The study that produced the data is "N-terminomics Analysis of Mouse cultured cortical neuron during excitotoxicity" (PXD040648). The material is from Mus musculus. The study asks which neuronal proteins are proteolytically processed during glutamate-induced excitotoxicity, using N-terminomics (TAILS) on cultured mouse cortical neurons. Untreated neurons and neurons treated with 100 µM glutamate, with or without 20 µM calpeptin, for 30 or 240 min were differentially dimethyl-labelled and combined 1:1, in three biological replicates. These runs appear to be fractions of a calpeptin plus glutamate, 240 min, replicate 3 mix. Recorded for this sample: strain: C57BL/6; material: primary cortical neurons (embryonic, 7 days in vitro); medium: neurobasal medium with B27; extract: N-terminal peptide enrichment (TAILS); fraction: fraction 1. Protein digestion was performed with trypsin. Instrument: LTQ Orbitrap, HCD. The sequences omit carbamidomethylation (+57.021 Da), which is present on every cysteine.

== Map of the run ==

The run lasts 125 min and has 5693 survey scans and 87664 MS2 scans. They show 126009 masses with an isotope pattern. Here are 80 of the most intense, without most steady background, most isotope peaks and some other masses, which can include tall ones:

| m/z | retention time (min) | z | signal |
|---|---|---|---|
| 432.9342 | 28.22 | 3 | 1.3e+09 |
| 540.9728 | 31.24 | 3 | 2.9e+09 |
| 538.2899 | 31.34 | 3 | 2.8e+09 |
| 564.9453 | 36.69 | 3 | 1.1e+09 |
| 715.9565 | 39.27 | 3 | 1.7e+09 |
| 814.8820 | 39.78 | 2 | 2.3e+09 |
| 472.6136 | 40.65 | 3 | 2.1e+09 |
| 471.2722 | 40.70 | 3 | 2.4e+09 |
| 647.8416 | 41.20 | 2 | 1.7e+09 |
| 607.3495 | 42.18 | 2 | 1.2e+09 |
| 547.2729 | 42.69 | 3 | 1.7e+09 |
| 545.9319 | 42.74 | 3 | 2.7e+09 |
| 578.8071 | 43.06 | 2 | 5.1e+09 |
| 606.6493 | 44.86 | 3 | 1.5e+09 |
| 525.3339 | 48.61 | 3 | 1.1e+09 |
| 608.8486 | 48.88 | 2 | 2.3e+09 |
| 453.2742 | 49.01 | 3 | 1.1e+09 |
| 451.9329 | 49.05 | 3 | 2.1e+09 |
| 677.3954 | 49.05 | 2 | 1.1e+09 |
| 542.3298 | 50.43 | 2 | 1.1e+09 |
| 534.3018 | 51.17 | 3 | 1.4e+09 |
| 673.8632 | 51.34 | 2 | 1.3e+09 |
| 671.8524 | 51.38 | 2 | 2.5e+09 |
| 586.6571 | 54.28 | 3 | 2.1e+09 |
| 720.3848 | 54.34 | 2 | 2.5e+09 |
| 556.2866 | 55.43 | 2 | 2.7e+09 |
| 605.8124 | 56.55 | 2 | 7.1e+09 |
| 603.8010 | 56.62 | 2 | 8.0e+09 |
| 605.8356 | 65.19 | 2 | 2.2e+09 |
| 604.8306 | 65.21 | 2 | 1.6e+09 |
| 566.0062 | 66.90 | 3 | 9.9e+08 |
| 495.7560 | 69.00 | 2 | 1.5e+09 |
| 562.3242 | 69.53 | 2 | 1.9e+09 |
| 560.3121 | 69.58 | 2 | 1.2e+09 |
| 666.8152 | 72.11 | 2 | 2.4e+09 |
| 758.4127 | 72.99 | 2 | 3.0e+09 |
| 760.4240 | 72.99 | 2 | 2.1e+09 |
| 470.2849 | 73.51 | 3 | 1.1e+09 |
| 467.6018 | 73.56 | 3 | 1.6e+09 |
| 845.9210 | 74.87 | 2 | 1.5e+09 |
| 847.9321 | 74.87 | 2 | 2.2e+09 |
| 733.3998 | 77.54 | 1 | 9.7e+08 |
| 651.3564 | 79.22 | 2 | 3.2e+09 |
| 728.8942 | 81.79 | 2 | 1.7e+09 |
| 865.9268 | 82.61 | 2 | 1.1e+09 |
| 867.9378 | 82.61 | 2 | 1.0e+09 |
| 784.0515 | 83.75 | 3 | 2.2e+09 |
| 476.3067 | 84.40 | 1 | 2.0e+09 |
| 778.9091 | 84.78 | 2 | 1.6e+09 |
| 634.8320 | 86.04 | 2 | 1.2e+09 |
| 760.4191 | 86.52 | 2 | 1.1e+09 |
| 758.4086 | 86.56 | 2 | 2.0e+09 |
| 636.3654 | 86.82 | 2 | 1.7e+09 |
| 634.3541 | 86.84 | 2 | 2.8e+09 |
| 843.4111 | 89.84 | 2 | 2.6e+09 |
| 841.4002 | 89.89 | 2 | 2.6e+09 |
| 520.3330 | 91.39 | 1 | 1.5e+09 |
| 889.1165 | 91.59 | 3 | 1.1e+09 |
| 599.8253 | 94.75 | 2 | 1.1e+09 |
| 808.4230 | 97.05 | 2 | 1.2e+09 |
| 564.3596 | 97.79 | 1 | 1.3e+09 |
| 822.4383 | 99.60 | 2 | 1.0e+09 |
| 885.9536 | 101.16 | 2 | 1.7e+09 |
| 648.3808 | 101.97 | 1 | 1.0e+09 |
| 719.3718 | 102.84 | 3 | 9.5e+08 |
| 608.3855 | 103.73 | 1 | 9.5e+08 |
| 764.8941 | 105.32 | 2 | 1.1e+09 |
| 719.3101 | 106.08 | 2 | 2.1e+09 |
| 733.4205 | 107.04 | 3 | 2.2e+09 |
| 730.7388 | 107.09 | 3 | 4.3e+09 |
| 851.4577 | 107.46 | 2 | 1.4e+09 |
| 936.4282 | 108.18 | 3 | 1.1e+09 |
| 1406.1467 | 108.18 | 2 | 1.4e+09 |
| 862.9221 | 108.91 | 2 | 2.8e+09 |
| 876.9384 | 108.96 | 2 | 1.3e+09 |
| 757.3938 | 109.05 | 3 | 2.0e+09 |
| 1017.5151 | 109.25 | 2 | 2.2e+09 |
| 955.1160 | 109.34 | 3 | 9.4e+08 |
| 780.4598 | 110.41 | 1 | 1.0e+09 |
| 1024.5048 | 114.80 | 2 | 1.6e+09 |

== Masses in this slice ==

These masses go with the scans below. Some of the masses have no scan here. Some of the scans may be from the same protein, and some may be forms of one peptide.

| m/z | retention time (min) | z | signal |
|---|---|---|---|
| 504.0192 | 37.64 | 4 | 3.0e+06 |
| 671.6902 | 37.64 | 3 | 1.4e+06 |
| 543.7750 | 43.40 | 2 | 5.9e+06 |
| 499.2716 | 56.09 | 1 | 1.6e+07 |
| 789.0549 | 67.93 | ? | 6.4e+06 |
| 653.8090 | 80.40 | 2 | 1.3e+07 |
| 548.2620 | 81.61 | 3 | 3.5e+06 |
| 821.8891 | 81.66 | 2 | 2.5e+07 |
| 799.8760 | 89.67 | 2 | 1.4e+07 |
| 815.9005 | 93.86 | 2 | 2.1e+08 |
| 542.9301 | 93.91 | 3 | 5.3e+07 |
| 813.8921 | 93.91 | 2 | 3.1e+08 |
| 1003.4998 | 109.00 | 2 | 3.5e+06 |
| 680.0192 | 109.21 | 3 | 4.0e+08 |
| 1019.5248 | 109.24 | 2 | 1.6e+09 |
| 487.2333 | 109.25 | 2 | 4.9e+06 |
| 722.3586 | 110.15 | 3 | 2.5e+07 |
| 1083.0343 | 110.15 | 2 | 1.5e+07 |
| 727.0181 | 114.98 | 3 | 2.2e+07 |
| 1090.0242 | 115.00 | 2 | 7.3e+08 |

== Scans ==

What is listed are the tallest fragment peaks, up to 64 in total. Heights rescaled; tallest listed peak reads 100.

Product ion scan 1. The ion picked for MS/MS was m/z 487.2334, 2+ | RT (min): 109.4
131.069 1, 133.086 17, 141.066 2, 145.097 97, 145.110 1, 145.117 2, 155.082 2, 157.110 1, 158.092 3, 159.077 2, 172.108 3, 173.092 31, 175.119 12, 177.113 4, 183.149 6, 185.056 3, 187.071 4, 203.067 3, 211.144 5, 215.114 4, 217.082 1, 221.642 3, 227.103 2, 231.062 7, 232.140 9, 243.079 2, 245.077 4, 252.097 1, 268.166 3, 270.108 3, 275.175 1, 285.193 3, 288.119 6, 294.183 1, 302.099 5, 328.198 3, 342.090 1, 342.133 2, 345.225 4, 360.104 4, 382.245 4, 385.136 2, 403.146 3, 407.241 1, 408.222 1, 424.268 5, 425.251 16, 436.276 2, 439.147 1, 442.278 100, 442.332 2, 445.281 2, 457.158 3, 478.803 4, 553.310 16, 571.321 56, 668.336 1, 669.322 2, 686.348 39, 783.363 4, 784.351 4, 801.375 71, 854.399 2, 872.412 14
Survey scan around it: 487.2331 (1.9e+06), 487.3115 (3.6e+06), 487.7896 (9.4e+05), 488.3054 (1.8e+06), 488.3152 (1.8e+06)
Leading candidate: TADDEPLGR
Probability correct: 99%
Alternative assignments: -
Source protein: Peptidyl-prolyl cis-trans isomerase A (Ppia, P17742)
Peak labels:
ion	m/z
a2	145.097
b2-18	155.082
y1-18	157.110
y1-17	158.092
int(AD-28)	159.077
b2	173.092
y1	175.119
int(PL-28)	183.149
int(AD)	187.071
int(DD-28)	203.067
int(PL)	211.144
y2-17	215.114
int(DE-28)	217.082
y4^2	221.642
int(EP)	227.103
int(DD)	231.062
y2	232.140
int(DE)	245.077
int(PLG)	268.166
b3-18	270.108
b3	288.119
int(ADD)	302.099
y3-17	328.198
y3	345.225
int(DDE)	360.104
b4-18	385.136
b4	403.146
y4-18	424.268
y4-17	425.251
y4	442.278
int(DDEP)	457.158
y5-18	553.310
y5	571.321
y6-18	668.336
y6-17	669.322
y6	686.348
y7-18	783.363
y7-17	784.351
y7	801.375
y8-18	854.399
y8	872.412

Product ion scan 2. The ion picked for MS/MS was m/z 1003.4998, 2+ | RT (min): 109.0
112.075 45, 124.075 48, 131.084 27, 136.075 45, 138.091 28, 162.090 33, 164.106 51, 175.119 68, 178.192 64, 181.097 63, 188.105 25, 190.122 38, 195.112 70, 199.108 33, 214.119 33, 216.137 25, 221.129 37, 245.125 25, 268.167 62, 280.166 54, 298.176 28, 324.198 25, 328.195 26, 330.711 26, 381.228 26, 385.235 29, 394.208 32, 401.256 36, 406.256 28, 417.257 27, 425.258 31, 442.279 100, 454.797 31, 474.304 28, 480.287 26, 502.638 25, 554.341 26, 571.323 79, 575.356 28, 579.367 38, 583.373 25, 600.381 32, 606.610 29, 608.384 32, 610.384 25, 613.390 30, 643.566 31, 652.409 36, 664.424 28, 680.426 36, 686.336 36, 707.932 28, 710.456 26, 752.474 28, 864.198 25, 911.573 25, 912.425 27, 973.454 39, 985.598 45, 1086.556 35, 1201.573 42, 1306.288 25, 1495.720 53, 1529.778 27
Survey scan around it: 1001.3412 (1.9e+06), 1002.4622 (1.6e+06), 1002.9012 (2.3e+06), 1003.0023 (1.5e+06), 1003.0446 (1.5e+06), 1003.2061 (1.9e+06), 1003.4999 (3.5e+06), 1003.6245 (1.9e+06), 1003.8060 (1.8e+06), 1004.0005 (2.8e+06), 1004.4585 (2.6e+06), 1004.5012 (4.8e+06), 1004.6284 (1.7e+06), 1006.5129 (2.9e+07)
Compared with scan 1, this peptide measures about 1032.53 Da heavier. Shared peaks include that scan's y1, y4, y5 and y6.
Leading candidate: VNPTVFFDITADDEPLGR
Probability correct: 99%
Alternative assignments: -
Source protein: Peptidyl-prolyl cis-trans isomerase A (Ppia, P17742)
Peak labels:
ion	m/z
y1	175.119
b2	214.119
int(PLG)	268.167
int(PTV-18)	280.166
int(PTV)	298.176
y3-17	328.195
b4-18	394.208
y4-17	425.258
y4	442.279
y5	571.323
y6	686.336
y9	973.454
y10	1086.556
y11	1201.573
y13	1495.720

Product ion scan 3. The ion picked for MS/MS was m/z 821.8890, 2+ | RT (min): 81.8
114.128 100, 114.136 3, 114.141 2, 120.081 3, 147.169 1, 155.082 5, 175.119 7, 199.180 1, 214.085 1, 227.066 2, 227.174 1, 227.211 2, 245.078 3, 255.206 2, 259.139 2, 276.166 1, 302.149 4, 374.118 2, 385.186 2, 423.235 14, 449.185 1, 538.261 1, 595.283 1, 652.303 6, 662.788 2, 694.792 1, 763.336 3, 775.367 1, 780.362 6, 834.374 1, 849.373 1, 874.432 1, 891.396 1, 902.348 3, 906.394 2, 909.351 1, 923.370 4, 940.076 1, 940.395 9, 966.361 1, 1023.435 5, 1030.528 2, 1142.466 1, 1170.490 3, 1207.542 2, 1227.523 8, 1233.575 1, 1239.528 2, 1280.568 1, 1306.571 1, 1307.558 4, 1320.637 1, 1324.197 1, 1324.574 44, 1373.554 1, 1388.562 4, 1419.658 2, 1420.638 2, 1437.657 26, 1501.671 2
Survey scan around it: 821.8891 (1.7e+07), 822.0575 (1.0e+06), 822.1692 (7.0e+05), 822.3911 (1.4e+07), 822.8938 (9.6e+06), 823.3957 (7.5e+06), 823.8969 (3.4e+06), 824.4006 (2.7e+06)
Leading candidate: (+28.03)-IIPGFM(+15.99)CQGGDFTR
Probability correct: 90%
Alternative assignments: -
Source protein: Peptidyl-prolyl cis-trans isomerase A (Ppia, P17742)
Peak labels:
ion	m/z
a1	114.128
immonium F	120.081
int(PG)	155.082
y1	175.119
a2	227.211
b2	255.206
y2-17	259.139
y2	276.166
int(PGF)	302.149
y3	423.235
int(PGFM(+15.99))	449.185
y4	538.261
y5	595.283
y6	652.303
y12-64^2	662.788
y12^2	694.792
y7-17	763.336
y7	780.362
y8-17	923.370
y8	940.395
y9-64	1023.435
y11-64	1227.523
y12-64	1324.574
y12	1388.562
y13-64	1437.657

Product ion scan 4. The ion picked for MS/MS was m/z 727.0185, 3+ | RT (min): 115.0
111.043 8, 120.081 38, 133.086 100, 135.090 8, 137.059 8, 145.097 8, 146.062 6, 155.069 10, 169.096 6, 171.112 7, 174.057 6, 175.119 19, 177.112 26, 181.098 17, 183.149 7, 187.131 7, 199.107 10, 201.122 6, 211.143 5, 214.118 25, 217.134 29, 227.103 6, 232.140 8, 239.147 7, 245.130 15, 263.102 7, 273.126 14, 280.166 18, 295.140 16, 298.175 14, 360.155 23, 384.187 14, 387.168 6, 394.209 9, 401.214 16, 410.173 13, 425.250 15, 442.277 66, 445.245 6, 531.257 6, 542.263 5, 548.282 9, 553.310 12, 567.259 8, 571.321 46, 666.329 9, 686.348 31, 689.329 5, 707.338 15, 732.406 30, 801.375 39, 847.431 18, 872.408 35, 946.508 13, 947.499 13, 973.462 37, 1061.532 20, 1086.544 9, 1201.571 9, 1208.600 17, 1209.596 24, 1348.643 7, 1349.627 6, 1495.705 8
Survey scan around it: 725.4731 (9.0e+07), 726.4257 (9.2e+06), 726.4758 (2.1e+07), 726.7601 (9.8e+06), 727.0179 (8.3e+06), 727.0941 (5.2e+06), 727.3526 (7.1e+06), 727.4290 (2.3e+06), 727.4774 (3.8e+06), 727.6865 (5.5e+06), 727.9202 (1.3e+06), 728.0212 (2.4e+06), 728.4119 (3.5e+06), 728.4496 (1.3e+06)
Relative to scan 2, the neutral mass is about 173.05 Da heavier. Recurring here: that scan's y1, y4, y5, y6, y9, y10, y11 and y13. Shifted by that mass: scan 2's b2 to 387.168 (b3 here).
Leading candidate: (+42.01)-MVNPTVFFDITADDEPLGR
Probability correct: 99%
Alternative assignments: -
Source protein: Peptidyl-prolyl cis-trans isomerase A (Ppia, P17742)
Peak labels:
ion	m/z
immonium F	120.081
a1	146.062
int(LG)	171.112
b1	174.057
y1	175.119
int(PT-18)	181.098
int(PL-28)	183.149
int(PT)	199.107
int(TV)	201.122
int(PL)	211.143
int(VN)	214.118
int(EP)	227.103
y2	232.140
a2	245.130
int(FD)	263.102
b2	273.126
int(PTV-18)	280.166
int(PTV)	298.175
b3	387.168
int(FFD)	410.173
y4-17	425.250
y4	442.277
int(PTVF)	445.245
y5-18	553.310
b5-18	567.259
y5	571.321
b6-18	666.329
y6	686.348
int(PTVFFD)	707.338
y7	801.375
y8	872.408
y9	973.462
y10	1086.544
y11	1201.571
y12	1348.643
y13	1495.705

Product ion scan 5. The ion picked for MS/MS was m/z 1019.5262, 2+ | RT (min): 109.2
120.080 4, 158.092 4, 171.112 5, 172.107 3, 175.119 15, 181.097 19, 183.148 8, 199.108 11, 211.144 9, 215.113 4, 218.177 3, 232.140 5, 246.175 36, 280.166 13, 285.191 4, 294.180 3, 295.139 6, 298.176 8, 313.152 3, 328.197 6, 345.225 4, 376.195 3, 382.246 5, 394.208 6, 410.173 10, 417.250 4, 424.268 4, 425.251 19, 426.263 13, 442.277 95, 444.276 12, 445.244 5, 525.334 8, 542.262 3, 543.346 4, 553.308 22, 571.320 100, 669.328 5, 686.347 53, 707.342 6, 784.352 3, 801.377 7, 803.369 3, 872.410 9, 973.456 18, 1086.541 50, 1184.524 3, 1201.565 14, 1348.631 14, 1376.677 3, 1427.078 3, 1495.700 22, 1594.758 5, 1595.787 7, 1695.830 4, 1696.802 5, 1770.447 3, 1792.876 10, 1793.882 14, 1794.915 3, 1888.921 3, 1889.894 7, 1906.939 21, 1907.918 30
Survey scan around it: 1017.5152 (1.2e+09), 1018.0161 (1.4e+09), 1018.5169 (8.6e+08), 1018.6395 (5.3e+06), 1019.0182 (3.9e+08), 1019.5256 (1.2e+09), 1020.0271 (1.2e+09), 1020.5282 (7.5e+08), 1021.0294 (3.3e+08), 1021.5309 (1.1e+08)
Against scan 2, the neutral mass is about 32.05 Da heavier. Recurring here: that scan's y1, y4, y5, y6, y9, y10, y11 and y13. Shifted by that mass: that scan's b2 to 246.175.
Leading candidate: (+32.06)-VNPTVFFDITADDEPLGR
Probability correct: 90%
Alternative assignments: -
Source protein: Peptidyl-prolyl cis-trans isomerase A (Ppia, P17742)
Peak labels:
ion	m/z
immonium F	120.080
y1-17	158.092
int(LG)	171.112
y1	175.119
int(PT-18)	181.097
int(PL-28)	183.148
int(PT)	199.108
int(PL)	211.144
y2-17	215.113
a2	218.177
y2	232.140
b2	246.175
int(PTV-18)	280.166
int(NPT-18)	295.139
int(PTV)	298.176
int(NPT)	313.152
y3-17	328.197
y3	345.225
int(FFD)	410.173
y4-18	424.268
y4-17	425.251
b4-18	426.263
y4	442.277
b4	444.276
int(PTVF)	445.244
b5-18	525.334
b5	543.346
y5-18	553.308
y5	571.320
y6-17	669.328
y6	686.347
int(PTVFFD)	707.342
y7-17	784.352
y7	801.377
y8	872.410
y9	973.456
y10	1086.541
y11	1201.565
y12	1348.631
y13	1495.700
y14	1594.758
y15	1695.830
y16	1792.876
y16 iso1	1793.882
y17-18	1888.921
y17-17	1889.894
y17	1906.939

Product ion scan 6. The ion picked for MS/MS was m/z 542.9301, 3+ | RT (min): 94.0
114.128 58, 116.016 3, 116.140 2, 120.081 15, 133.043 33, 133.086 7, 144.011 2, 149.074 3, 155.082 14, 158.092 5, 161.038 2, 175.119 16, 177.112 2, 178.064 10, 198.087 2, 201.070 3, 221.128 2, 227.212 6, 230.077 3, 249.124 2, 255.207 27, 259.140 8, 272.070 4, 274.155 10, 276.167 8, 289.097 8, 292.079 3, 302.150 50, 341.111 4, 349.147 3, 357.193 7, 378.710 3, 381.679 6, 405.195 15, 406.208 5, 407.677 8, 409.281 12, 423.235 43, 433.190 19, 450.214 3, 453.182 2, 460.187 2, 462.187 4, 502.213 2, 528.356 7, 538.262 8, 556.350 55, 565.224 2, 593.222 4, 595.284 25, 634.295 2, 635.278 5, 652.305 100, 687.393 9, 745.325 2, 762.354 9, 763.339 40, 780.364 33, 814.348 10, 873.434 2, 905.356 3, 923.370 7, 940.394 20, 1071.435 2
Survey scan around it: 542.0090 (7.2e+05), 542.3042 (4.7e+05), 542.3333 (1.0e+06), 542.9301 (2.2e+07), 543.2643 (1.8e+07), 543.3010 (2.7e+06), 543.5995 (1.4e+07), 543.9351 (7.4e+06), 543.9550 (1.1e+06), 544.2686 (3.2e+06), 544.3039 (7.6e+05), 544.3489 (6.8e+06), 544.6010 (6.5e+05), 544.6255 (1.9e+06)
Relative to scan 3, the neutral mass is about 15.99 Da lighter. Recurring here: that scan's y1, y2, y3, y4, y5, y6, y7 and y8.
Leading candidate: (+28.03)-IIPGFMCQGGDFTR
Probability correct: 90%
Alternative assignments: -
Source protein: Peptidyl-prolyl cis-trans isomerase A (Ppia, P17742)
Peak labels:
ion	m/z
a1	114.128
immonium F	120.081
immonium C(cam)	133.043
int(PG)	155.082
y1-17	158.092
y1	175.119
int(FT-28)	221.128
a2	227.212
int(GGD)	230.077
int(FT)	249.124
b2	255.207
y2-17	259.140
y2	276.167
int(CQ)	289.097
int(MC)	292.079
int(PGF)	302.150
y7-18^2	381.679
y3-17	406.208
b4	409.281
y3	423.235
int(PGFM)	433.190
y8-17^2	462.187
a5	528.356
y4	538.262
b5	556.350
int(PGFMC)	593.222
y5	595.284
y6-18	634.295
y6-17	635.278
y6	652.305
b6	687.393
y7-18	762.354
y7-17	763.339
y7	780.364
y8-17	923.370
y8	940.394
y9	1071.435

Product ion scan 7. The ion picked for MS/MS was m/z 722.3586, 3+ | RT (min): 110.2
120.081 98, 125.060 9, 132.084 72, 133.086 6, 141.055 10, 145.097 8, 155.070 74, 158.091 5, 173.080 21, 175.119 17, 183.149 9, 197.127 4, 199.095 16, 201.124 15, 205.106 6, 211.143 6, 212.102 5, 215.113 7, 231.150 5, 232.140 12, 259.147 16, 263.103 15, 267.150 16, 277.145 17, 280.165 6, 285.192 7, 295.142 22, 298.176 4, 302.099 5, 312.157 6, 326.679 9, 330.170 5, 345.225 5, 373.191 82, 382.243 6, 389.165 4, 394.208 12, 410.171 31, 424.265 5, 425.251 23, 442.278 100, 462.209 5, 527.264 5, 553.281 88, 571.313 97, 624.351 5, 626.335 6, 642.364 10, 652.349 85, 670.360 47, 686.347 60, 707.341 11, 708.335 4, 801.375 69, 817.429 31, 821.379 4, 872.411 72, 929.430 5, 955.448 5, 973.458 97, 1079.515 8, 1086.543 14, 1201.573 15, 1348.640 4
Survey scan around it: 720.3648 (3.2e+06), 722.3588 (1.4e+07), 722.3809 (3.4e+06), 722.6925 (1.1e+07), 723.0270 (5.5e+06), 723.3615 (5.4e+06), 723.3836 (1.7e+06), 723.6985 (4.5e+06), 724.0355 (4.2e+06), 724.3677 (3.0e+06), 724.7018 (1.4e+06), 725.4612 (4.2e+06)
Compared with scan 4, the neutral mass is about 13.98 Da lighter. Recurring here: that scan's y4, y6, y7, y8, y9, y10, y11 and y12. Shifted by that mass: scan 4's b2 to 259.147, b3 to 373.191.
Leading candidate: (+28.03)-MVNPTVFFDITADDEPLGR
Probability correct: 90%
Alternative assignments: -
Source protein: Peptidyl-prolyl cis-trans isomerase A (Ppia, P17742)
Peak labels:
ion	m/z
immonium F	120.081
a1	132.084
a1 iso1	133.086
y1-17	158.091
y1	175.119
int(PL-28)	183.149
int(TV)	201.124
int(PL)	211.143
int(NP)	212.102
y2-17	215.113
a2	231.150
y2	232.140
b2	259.147
int(FD)	263.103
int(FF-28)	267.150
int(PTV-18)	280.165
int(FF)	295.142
int(PTV)	298.176
int(ADD)	302.099
y3	345.225
b3	373.191
int(FFD)	410.171
y4-18	424.265
y4-17	425.251
y4	442.278
b5-18	553.281
a6	642.364
b6-18	652.349
b6	670.360
y6	686.347
int(PTVFFD)	707.341
y7	801.375
b7	817.429
y8	872.411
y9-18	955.448
y9	973.458
b9	1079.515
y10	1086.543
y11	1201.573
y12	1348.640

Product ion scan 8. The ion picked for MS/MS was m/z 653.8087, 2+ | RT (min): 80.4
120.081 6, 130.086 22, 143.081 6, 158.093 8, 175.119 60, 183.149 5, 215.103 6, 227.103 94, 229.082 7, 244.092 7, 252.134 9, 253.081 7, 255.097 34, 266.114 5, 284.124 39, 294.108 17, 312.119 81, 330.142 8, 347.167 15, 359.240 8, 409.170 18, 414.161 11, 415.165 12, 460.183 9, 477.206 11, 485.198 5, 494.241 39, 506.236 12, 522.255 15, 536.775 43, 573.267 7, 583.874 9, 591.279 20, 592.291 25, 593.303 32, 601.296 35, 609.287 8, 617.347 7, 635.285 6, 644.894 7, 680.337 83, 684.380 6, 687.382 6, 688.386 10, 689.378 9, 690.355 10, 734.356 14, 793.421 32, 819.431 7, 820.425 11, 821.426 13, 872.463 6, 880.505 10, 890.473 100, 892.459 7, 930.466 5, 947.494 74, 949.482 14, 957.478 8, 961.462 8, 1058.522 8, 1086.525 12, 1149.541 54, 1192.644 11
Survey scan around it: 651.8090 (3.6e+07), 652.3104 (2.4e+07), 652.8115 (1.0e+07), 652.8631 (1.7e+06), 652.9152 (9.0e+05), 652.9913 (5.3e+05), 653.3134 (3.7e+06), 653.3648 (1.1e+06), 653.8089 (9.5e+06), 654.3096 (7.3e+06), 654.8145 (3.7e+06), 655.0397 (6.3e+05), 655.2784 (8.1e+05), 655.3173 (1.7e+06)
Leading candidate: (+28.03)-EGMNIVEAMER
Probability correct: 90%
Alternative assignments: -
Source protein: Peptidyl-prolyl cis-trans isomerase A (Ppia, P17742)
Peak labels:
ion	m/z
a1	130.086
y1-17	158.093
y1	175.119
b2	215.103
b4	460.183
y4	506.236
b5	573.267
y5	635.285
y6	734.356
y8	961.462
y10	1149.541

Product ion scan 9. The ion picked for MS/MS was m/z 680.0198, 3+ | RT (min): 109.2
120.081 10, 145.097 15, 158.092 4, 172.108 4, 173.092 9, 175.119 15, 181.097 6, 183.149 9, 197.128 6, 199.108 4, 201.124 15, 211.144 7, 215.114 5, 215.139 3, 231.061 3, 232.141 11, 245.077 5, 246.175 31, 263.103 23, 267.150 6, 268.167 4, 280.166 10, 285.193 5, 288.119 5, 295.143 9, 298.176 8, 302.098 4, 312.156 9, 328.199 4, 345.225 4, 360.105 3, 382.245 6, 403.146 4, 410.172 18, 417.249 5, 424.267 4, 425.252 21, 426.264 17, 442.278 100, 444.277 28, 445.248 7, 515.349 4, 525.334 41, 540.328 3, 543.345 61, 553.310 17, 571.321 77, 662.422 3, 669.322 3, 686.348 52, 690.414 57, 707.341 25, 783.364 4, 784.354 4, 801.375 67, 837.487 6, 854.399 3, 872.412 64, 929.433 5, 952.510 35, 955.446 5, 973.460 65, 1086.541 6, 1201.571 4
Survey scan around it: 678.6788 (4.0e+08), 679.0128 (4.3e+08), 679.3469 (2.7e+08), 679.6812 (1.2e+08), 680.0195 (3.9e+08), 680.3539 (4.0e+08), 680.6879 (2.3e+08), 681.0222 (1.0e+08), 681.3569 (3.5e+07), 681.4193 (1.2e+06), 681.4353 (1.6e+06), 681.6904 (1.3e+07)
The same neutral mass as scan 5, at another charge and at about the same time. The peaks in common include that scan's y4, y5, y6, y7, y8, y9, y10 and y11.
Leading candidate: (+32.06)-VNPTVFFDITADDEPLGR
Probability correct: 90%
Alternative assignments: -
Source protein: Peptidyl-prolyl cis-trans isomerase A (Ppia, P17742)
Peak labels:
ion	m/z
immonium F	120.081
int(TA-28)	145.097
y1-17	158.092
int(TA)	173.092
y1	175.119
int(PT-18)	181.097
int(PL-28)	183.149
int(IT-18)	197.128
int(PT)	199.108
int(TV)	201.124
int(PL)	211.144
y2-17	215.114
int(IT)	215.139
int(DD)	231.061
y2	232.141
int(DE)	245.077
b2	246.175
int(FD)	263.103
int(FF-28)	267.150
int(PLG)	268.167
int(PTV-18)	280.166
int(TAD)	288.119
int(FF)	295.143
int(PTV)	298.176
int(ADD)	302.098
y3-17	328.199
y3	345.225
int(DDE)	360.105
int(TADD)	403.146
int(FFD)	410.172
y4-18	424.267
y4-17	425.252
b4-18	426.264
y4	442.278
b4	444.277
int(PTVF)	445.248
a5	515.349
b5-18	525.334
b5	543.345
y5-18	553.310
y5	571.321
a6	662.422
y6-17	669.322
y6	686.348
b6	690.414
int(PTVFFD)	707.341
y7-18	783.364
y7-17	784.354
y7	801.375
b7	837.487
y8-18	854.399
y8	872.412
b8	952.510
y9-18	955.446
y9	973.460
y10	1086.541
y11	1201.571

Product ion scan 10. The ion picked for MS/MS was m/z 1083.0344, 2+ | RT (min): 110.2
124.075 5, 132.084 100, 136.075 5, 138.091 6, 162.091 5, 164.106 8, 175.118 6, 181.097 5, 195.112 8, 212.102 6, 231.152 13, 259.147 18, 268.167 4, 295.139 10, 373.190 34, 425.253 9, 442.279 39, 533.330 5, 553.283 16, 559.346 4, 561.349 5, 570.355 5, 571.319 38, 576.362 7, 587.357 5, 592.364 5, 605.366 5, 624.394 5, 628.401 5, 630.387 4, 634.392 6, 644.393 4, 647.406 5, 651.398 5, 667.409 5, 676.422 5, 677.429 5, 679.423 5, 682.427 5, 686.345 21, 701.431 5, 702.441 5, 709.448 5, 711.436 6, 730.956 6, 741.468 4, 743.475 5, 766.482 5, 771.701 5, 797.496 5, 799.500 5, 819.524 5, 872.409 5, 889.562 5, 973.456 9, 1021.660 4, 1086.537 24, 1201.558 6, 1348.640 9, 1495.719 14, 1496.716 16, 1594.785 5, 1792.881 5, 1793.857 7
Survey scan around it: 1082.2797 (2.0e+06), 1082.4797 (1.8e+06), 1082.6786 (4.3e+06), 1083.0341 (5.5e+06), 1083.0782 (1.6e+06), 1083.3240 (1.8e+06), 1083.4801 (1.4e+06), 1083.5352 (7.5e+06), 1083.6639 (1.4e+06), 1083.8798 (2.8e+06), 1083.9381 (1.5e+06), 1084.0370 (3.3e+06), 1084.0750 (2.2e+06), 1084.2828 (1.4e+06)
The same neutral mass as scan 7, in a different charge state and at about the same time. Recurring here: scan 7's y1, y4, y6, y8, y9, y10, y11 and y12.
Leading candidate: (+28.03)-MVNPTVFFDITADDEPLGR
Probability correct: 90%
Alternative assignments: -
Source protein: Peptidyl-prolyl cis-trans isomerase A (Ppia, P17742)
Peak labels:
ion	m/z
a1	132.084
y1	175.118
int(NP)	212.102
a2	231.152
b2	259.147
int(PLG)	268.167
b3	373.190
y4-17	425.253
y4	442.279
b5-18	553.283
y5	571.319
y6	686.345
y8	872.409
y9	973.456
y10	1086.537
y11	1201.558
y12	1348.640
y13	1495.719
y13 iso1	1496.716
y14	1594.785
y16	1792.881

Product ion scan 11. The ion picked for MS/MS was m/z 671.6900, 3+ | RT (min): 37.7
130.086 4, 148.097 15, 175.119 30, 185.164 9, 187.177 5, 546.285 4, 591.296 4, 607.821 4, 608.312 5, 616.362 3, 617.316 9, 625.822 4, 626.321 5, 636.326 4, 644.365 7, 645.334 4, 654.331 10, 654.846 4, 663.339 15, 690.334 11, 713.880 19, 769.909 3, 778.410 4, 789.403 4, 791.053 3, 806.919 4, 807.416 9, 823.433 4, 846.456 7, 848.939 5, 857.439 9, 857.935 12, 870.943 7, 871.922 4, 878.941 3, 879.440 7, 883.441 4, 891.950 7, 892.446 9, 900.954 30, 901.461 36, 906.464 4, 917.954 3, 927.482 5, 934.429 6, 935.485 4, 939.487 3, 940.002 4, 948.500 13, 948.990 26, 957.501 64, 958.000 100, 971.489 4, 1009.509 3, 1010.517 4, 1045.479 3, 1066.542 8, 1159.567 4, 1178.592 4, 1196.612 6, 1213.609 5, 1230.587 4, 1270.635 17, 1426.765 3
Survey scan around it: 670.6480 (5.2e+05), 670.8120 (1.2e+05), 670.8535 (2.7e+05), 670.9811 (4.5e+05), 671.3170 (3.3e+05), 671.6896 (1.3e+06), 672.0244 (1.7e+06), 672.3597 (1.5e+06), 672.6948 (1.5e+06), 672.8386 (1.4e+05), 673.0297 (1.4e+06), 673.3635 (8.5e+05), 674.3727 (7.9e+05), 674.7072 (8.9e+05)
Leading candidate: (+28.03)-ALSTGEK(+28.03)GFGYK(+28.03)GSSFHR
Probability correct: 90%
Alternative assignments: -
Source protein: Peptidyl-prolyl cis-trans isomerase A (Ppia, P17742)
Peak labels:
ion	m/z
y1	175.119
a2	185.164
y4	546.285
y6	690.334
y12^2	713.880
y13^2	778.410
y14^2	806.919
y7	846.456
y15-17^2	848.939
y15^2	857.439
y15^2 iso1	857.935
y16-18^2	891.950
y16-17^2	892.446
y16^2	900.954
y16^2 iso1	901.461
y17-18^2	948.500
y17-17^2	948.990
y17^2	957.501
y17^2 iso1	958.000
y8	1009.509
y8 iso1	1010.517
y9	1066.542
y10	1213.609
y11	1270.635
y12	1426.765

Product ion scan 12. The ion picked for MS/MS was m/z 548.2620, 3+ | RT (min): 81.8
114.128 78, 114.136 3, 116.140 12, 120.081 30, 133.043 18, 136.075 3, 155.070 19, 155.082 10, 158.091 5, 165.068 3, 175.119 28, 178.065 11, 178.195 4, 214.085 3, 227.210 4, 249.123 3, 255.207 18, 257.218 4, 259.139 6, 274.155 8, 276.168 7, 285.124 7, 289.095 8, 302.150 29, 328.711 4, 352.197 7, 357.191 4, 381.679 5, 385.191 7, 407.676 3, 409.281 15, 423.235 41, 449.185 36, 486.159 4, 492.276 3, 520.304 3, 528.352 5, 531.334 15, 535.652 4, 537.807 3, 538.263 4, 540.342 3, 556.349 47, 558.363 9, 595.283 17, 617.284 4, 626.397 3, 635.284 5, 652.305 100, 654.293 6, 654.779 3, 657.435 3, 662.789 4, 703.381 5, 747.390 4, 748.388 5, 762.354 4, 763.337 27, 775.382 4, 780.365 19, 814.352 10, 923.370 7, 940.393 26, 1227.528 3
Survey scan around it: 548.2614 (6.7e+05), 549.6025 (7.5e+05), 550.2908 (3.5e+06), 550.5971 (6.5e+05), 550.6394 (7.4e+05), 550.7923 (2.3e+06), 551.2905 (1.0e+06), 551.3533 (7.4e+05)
The same neutral mass as scan 3, at another charge and at about the same time. The peaks in common include scan 3's y1, y2, y3, y4, y5, y6, y7 and y8.
Leading candidate: (+28.03)-IIPGFM(+15.99)CQGGDFTR
Probability correct: 90%
Alternative assignments: -
Source protein: Peptidyl-prolyl cis-trans isomerase A (Ppia, P17742)
Peak labels:
ion	m/z
a1	114.128
immonium F	120.081
immonium C(cam)	133.043
int(PG)	155.082
y1-17	158.091
y1	175.119
a2	227.210
int(FT)	249.123
b2	255.207
y2-17	259.139
y2	276.168
int(CQ)	289.095
int(PGF)	302.150
y7-18^2	381.679
b4	409.281
y3	423.235
int(PGFM(+15.99))	449.185
a5	528.352
y4	538.263
b5	556.349
y5	595.283
y6-17	635.284
y6	652.305
b6	703.381
y7-18	762.354
y7-17	763.337
y7	780.365
y8-17	923.370
y8	940.393
y11-64	1227.528

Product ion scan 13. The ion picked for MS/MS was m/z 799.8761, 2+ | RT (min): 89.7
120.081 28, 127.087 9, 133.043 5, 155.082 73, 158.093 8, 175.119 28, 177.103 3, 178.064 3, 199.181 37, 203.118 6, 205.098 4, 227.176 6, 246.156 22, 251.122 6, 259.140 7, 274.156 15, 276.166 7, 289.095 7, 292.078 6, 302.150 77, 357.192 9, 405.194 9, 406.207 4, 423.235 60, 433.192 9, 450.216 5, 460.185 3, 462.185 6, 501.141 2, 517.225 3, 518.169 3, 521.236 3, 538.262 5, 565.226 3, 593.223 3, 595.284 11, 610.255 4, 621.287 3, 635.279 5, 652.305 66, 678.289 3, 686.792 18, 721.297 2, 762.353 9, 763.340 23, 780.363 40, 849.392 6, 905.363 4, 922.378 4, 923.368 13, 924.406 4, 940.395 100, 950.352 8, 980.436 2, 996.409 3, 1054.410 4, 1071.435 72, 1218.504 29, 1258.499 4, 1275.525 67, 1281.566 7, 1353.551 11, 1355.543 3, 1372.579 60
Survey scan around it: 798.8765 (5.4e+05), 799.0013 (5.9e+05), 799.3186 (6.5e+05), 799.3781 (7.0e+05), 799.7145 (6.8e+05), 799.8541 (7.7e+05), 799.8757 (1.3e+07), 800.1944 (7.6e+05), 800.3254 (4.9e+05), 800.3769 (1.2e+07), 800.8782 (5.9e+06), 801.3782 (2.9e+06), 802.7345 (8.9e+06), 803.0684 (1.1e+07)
Relative to scan 6, the neutral mass is about 28.03 Da lighter. The peaks in common include scan 6's y2, y3, y4, y5, y6, y7, y8 and y9. Shifted by that mass: that scan's b2 to 227.176.
Leading candidate: IIPGFMCQGGDFTR
Probability correct: 99%
Alternative assignments: -
Source protein: Peptidyl-prolyl cis-trans isomerase A (Ppia, P17742)
Peak labels:
ion	m/z
immonium F	120.081
int(PG-28)	127.087
immonium C(cam)	133.043
int(PG)	155.082
y1-17	158.093
y1	175.119
int(GF-28)	177.103
a2	199.181
int(GF)	205.098
b2	227.176
y2-17	259.140
y2	276.166
int(CQ)	289.095
int(MC)	292.078
int(PGF)	302.150
y3-17	406.207
y3	423.235
int(PGFM)	433.192
y8-17^2	462.185
y4-17	521.236
y4	538.262
int(PGFMC)	593.223
y5	595.284
y6-17	635.279
y6	652.305
y12^2	686.792
y7-18	762.353
y7-17	763.340
y7	780.363
y8-18	922.378
y8-17	923.368
y8	940.395
y9-17	1054.410
y9	1071.435
y10	1218.504
y11-17	1258.499
y11	1275.525
y12-17	1355.543
y12	1372.579

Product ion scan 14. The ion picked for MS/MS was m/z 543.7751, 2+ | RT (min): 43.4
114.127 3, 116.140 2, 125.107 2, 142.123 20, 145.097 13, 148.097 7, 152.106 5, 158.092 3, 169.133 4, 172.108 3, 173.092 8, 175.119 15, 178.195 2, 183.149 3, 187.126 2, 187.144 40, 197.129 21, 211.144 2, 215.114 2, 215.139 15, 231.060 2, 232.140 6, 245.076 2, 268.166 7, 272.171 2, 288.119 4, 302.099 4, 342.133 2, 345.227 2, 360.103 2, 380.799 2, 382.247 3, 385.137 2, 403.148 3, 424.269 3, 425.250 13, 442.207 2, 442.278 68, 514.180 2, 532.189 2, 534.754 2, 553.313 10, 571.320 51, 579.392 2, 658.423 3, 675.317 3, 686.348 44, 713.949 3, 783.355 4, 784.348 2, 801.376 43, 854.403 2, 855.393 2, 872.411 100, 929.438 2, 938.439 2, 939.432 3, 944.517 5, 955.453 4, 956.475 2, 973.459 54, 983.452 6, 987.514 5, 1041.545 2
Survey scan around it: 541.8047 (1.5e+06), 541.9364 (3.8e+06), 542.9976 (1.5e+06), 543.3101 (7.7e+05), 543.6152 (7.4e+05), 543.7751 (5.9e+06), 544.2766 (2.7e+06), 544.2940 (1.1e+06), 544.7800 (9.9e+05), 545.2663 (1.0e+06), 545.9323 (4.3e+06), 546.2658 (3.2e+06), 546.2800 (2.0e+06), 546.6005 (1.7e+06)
Relative to scan 1, the neutral mass is about 113.08 Da heavier. Recurring here: that scan's y1, y2, y3, y4, y5, y6, y7 and y8.
Leading candidate: ITADDEPLGR
Probability correct: 99%
Alternative assignments: -
Source protein: Peptidyl-prolyl cis-trans isomerase A (Ppia, P17742)
Peak labels:
ion	m/z
int(TA-28)	145.097
y1-17	158.092
int(TA)	173.092
y1	175.119
int(PL-28)	183.149
a2	187.144
b2-18	197.129
int(PL)	211.144
y2-17	215.114
b2	215.139
int(DD)	231.060
y2	232.140
int(DE)	245.076
b3-18	268.166
int(TAD)	288.119
int(ADD)	302.099
y3	345.227
int(DDE)	360.103
int(TADD)	403.148
y4-18	424.269
y4-17	425.250
y4	442.278
y5-18	553.313
y5	571.320
y6	686.348
y7-17	784.348
y7	801.376
y8-18	854.403
y8	872.411
y9-18	955.453
y9	973.459

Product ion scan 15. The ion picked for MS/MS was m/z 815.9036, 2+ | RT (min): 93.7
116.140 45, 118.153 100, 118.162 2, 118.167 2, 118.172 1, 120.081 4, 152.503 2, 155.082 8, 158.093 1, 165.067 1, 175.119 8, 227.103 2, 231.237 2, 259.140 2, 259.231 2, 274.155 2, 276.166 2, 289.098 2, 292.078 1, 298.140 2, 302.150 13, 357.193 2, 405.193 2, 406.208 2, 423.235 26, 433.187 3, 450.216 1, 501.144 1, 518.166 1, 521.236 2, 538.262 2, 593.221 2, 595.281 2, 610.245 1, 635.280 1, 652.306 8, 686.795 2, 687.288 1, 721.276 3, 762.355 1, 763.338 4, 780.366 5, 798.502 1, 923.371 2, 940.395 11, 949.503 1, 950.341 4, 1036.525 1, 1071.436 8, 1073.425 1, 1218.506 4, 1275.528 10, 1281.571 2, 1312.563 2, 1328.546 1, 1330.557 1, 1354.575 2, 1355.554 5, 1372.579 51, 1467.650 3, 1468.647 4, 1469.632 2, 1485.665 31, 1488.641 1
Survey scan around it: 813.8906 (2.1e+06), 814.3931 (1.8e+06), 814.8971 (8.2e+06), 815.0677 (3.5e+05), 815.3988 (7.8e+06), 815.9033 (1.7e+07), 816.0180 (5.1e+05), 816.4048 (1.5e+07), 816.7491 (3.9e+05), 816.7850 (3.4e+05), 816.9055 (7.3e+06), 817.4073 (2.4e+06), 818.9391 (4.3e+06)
Against scan 13, this peptide measures about 32.06 Da heavier. Recurring here: that scan's y6, y7, y8, y9, y10, y11, y12 and y12^2. Moved by the same mass: that scan's b2 to 259.231.
Leading candidate: (+32.06)-IIPGFMCQGGDFTR
Probability correct: 90%
Alternative assignments: -
Source protein: Peptidyl-prolyl cis-trans isomerase A (Ppia, P17742)
Peak labels:
ion	m/z
a1	118.153
immonium F	120.081
int(PG)	155.082
y1-17	158.093
y1	175.119
a2	231.237
y2-17	259.140
b2	259.231
y2	276.166
int(CQ)	289.098
int(MC)	292.078
int(PGF)	302.150
y3-17	406.208
y3	423.235
y4-17	521.236
y4	538.262
int(PGFMC)	593.221
y5	595.281
y6-17	635.280
y6	652.306
y12^2	686.795
int(PGFMCQ)	721.276
y7-18	762.355
y7-17	763.338
y7	780.366
y8-17	923.371
y8	940.395
b9	1036.525
y9	1071.436
y10	1218.506
y11	1275.528
y12-18	1354.575
y12-17	1355.554
y12	1372.579
y13-18	1467.650
y13-17	1468.647
y13	1485.665

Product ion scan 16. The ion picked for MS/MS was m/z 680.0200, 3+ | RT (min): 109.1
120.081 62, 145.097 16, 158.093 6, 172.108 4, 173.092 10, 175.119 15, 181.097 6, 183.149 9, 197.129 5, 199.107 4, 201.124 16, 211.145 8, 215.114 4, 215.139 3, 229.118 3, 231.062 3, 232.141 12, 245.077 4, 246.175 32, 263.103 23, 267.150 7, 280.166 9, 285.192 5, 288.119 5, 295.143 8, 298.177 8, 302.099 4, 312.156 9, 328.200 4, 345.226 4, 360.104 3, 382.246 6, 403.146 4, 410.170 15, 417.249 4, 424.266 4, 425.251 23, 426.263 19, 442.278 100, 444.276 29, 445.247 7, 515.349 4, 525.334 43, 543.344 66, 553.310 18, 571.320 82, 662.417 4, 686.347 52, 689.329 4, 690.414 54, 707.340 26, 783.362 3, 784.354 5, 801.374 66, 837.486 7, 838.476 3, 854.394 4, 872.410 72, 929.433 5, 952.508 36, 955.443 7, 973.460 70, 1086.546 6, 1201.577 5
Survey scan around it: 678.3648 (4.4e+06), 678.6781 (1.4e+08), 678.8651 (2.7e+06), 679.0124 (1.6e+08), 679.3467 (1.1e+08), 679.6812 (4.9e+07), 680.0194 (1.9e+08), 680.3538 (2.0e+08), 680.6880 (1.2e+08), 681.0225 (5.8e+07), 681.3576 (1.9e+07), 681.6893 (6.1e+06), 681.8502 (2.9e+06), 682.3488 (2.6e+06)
Same neutral mass as scan 5, at another charge and at about the same time. The peaks in common include that scan's y4, y5, y6, y7, y8, y9, y10 and y11.
Leading candidate: (+32.06)-VNPTVFFDITADDEPLGR
Probability correct: 90%
Alternative assignments: -
Source protein: Peptidyl-prolyl cis-trans isomerase A (Ppia, P17742)
Peak labels:
ion	m/z
immonium F	120.081
int(TA-28)	145.097
y1-17	158.093
int(TA)	173.092
y1	175.119
int(PT-18)	181.097
int(PL-28)	183.149
int(IT-18)	197.129
int(PT)	199.107
int(TV)	201.124
int(PL)	211.145
y2-17	215.114
int(IT)	215.139
int(DI)	229.118
int(DD)	231.062
y2	232.141
int(DE)	245.077
b2	246.175
int(FD)	263.103
int(FF-28)	267.150
int(PTV-18)	280.166
int(TAD)	288.119
int(FF)	295.143
int(PTV)	298.177
int(ADD)	302.099
y3-17	328.200
y3	345.226
int(DDE)	360.104
int(TADD)	403.146
int(FFD)	410.170
y4-18	424.266
y4-17	425.251
b4-18	426.263
y4	442.278
b4	444.276
int(PTVF)	445.247
a5	515.349
b5-18	525.334
b5	543.344
y5-18	553.310
y5	571.320
a6	662.417
y6	686.347
b6	690.414
int(PTVFFD)	707.340
y7-18	783.362
y7-17	784.354
y7	801.374
b7	837.486
y8-18	854.394
y8	872.410
b8	952.508
y9-18	955.443
y9	973.460
y10	1086.546
y11	1201.577

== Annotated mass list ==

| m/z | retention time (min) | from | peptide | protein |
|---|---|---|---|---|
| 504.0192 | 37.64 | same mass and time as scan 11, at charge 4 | (+28.03)-ALSTGEK(+28.03)GFGYK(+28.03)GSSFHR | Ppia |
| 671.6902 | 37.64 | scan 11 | (+28.03)-ALSTGEK(+28.03)GFGYK(+28.03)GSSFHR | Ppia |
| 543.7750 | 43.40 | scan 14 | ITADDEPLGR | Ppia |
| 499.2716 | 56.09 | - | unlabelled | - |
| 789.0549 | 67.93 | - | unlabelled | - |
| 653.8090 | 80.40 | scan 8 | (+28.03)-EGMNIVEAMER | Ppia |
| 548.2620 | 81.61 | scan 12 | (+28.03)-IIPGFM(+15.99)CQGGDFTR | Ppia |
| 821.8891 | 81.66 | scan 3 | (+28.03)-IIPGFM(+15.99)CQGGDFTR | Ppia |
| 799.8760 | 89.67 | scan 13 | IIPGFMCQGGDFTR | Ppia |
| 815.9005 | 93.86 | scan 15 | (+32.06)-IIPGFMCQGGDFTR | Ppia |
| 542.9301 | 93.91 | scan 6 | (+28.03)-IIPGFMCQGGDFTR | Ppia |
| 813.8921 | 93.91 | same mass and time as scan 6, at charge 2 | (+28.03)-IIPGFMCQGGDFTR | Ppia |
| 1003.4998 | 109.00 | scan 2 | VNPTVFFDITADDEPLGR | Ppia |
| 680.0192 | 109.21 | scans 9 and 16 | (+32.06)-VNPTVFFDITADDEPLGR | Ppia |
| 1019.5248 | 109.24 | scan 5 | (+32.06)-VNPTVFFDITADDEPLGR | Ppia |
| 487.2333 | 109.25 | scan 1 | TADDEPLGR | Ppia |
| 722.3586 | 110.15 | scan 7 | (+28.03)-MVNPTVFFDITADDEPLGR | Ppia |
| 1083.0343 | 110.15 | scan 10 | (+28.03)-MVNPTVFFDITADDEPLGR | Ppia |
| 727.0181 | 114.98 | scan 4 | (+42.01)-MVNPTVFFDITADDEPLGR | Ppia |
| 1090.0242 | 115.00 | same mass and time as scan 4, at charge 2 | (+42.01)-MVNPTVFFDITADDEPLGR | Ppia |

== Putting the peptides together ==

- Scans 1, 2, 3, 4, 5, 6, 7, 8, 9, 10, 11, 12, 13, 14, 15 and 16: 7 peptides of Peptidyl-prolyl cis-trans isomerase A (Ppia, P17742). These scans cover residues 1-19, 38-69 and 134-144 of its 164 residues.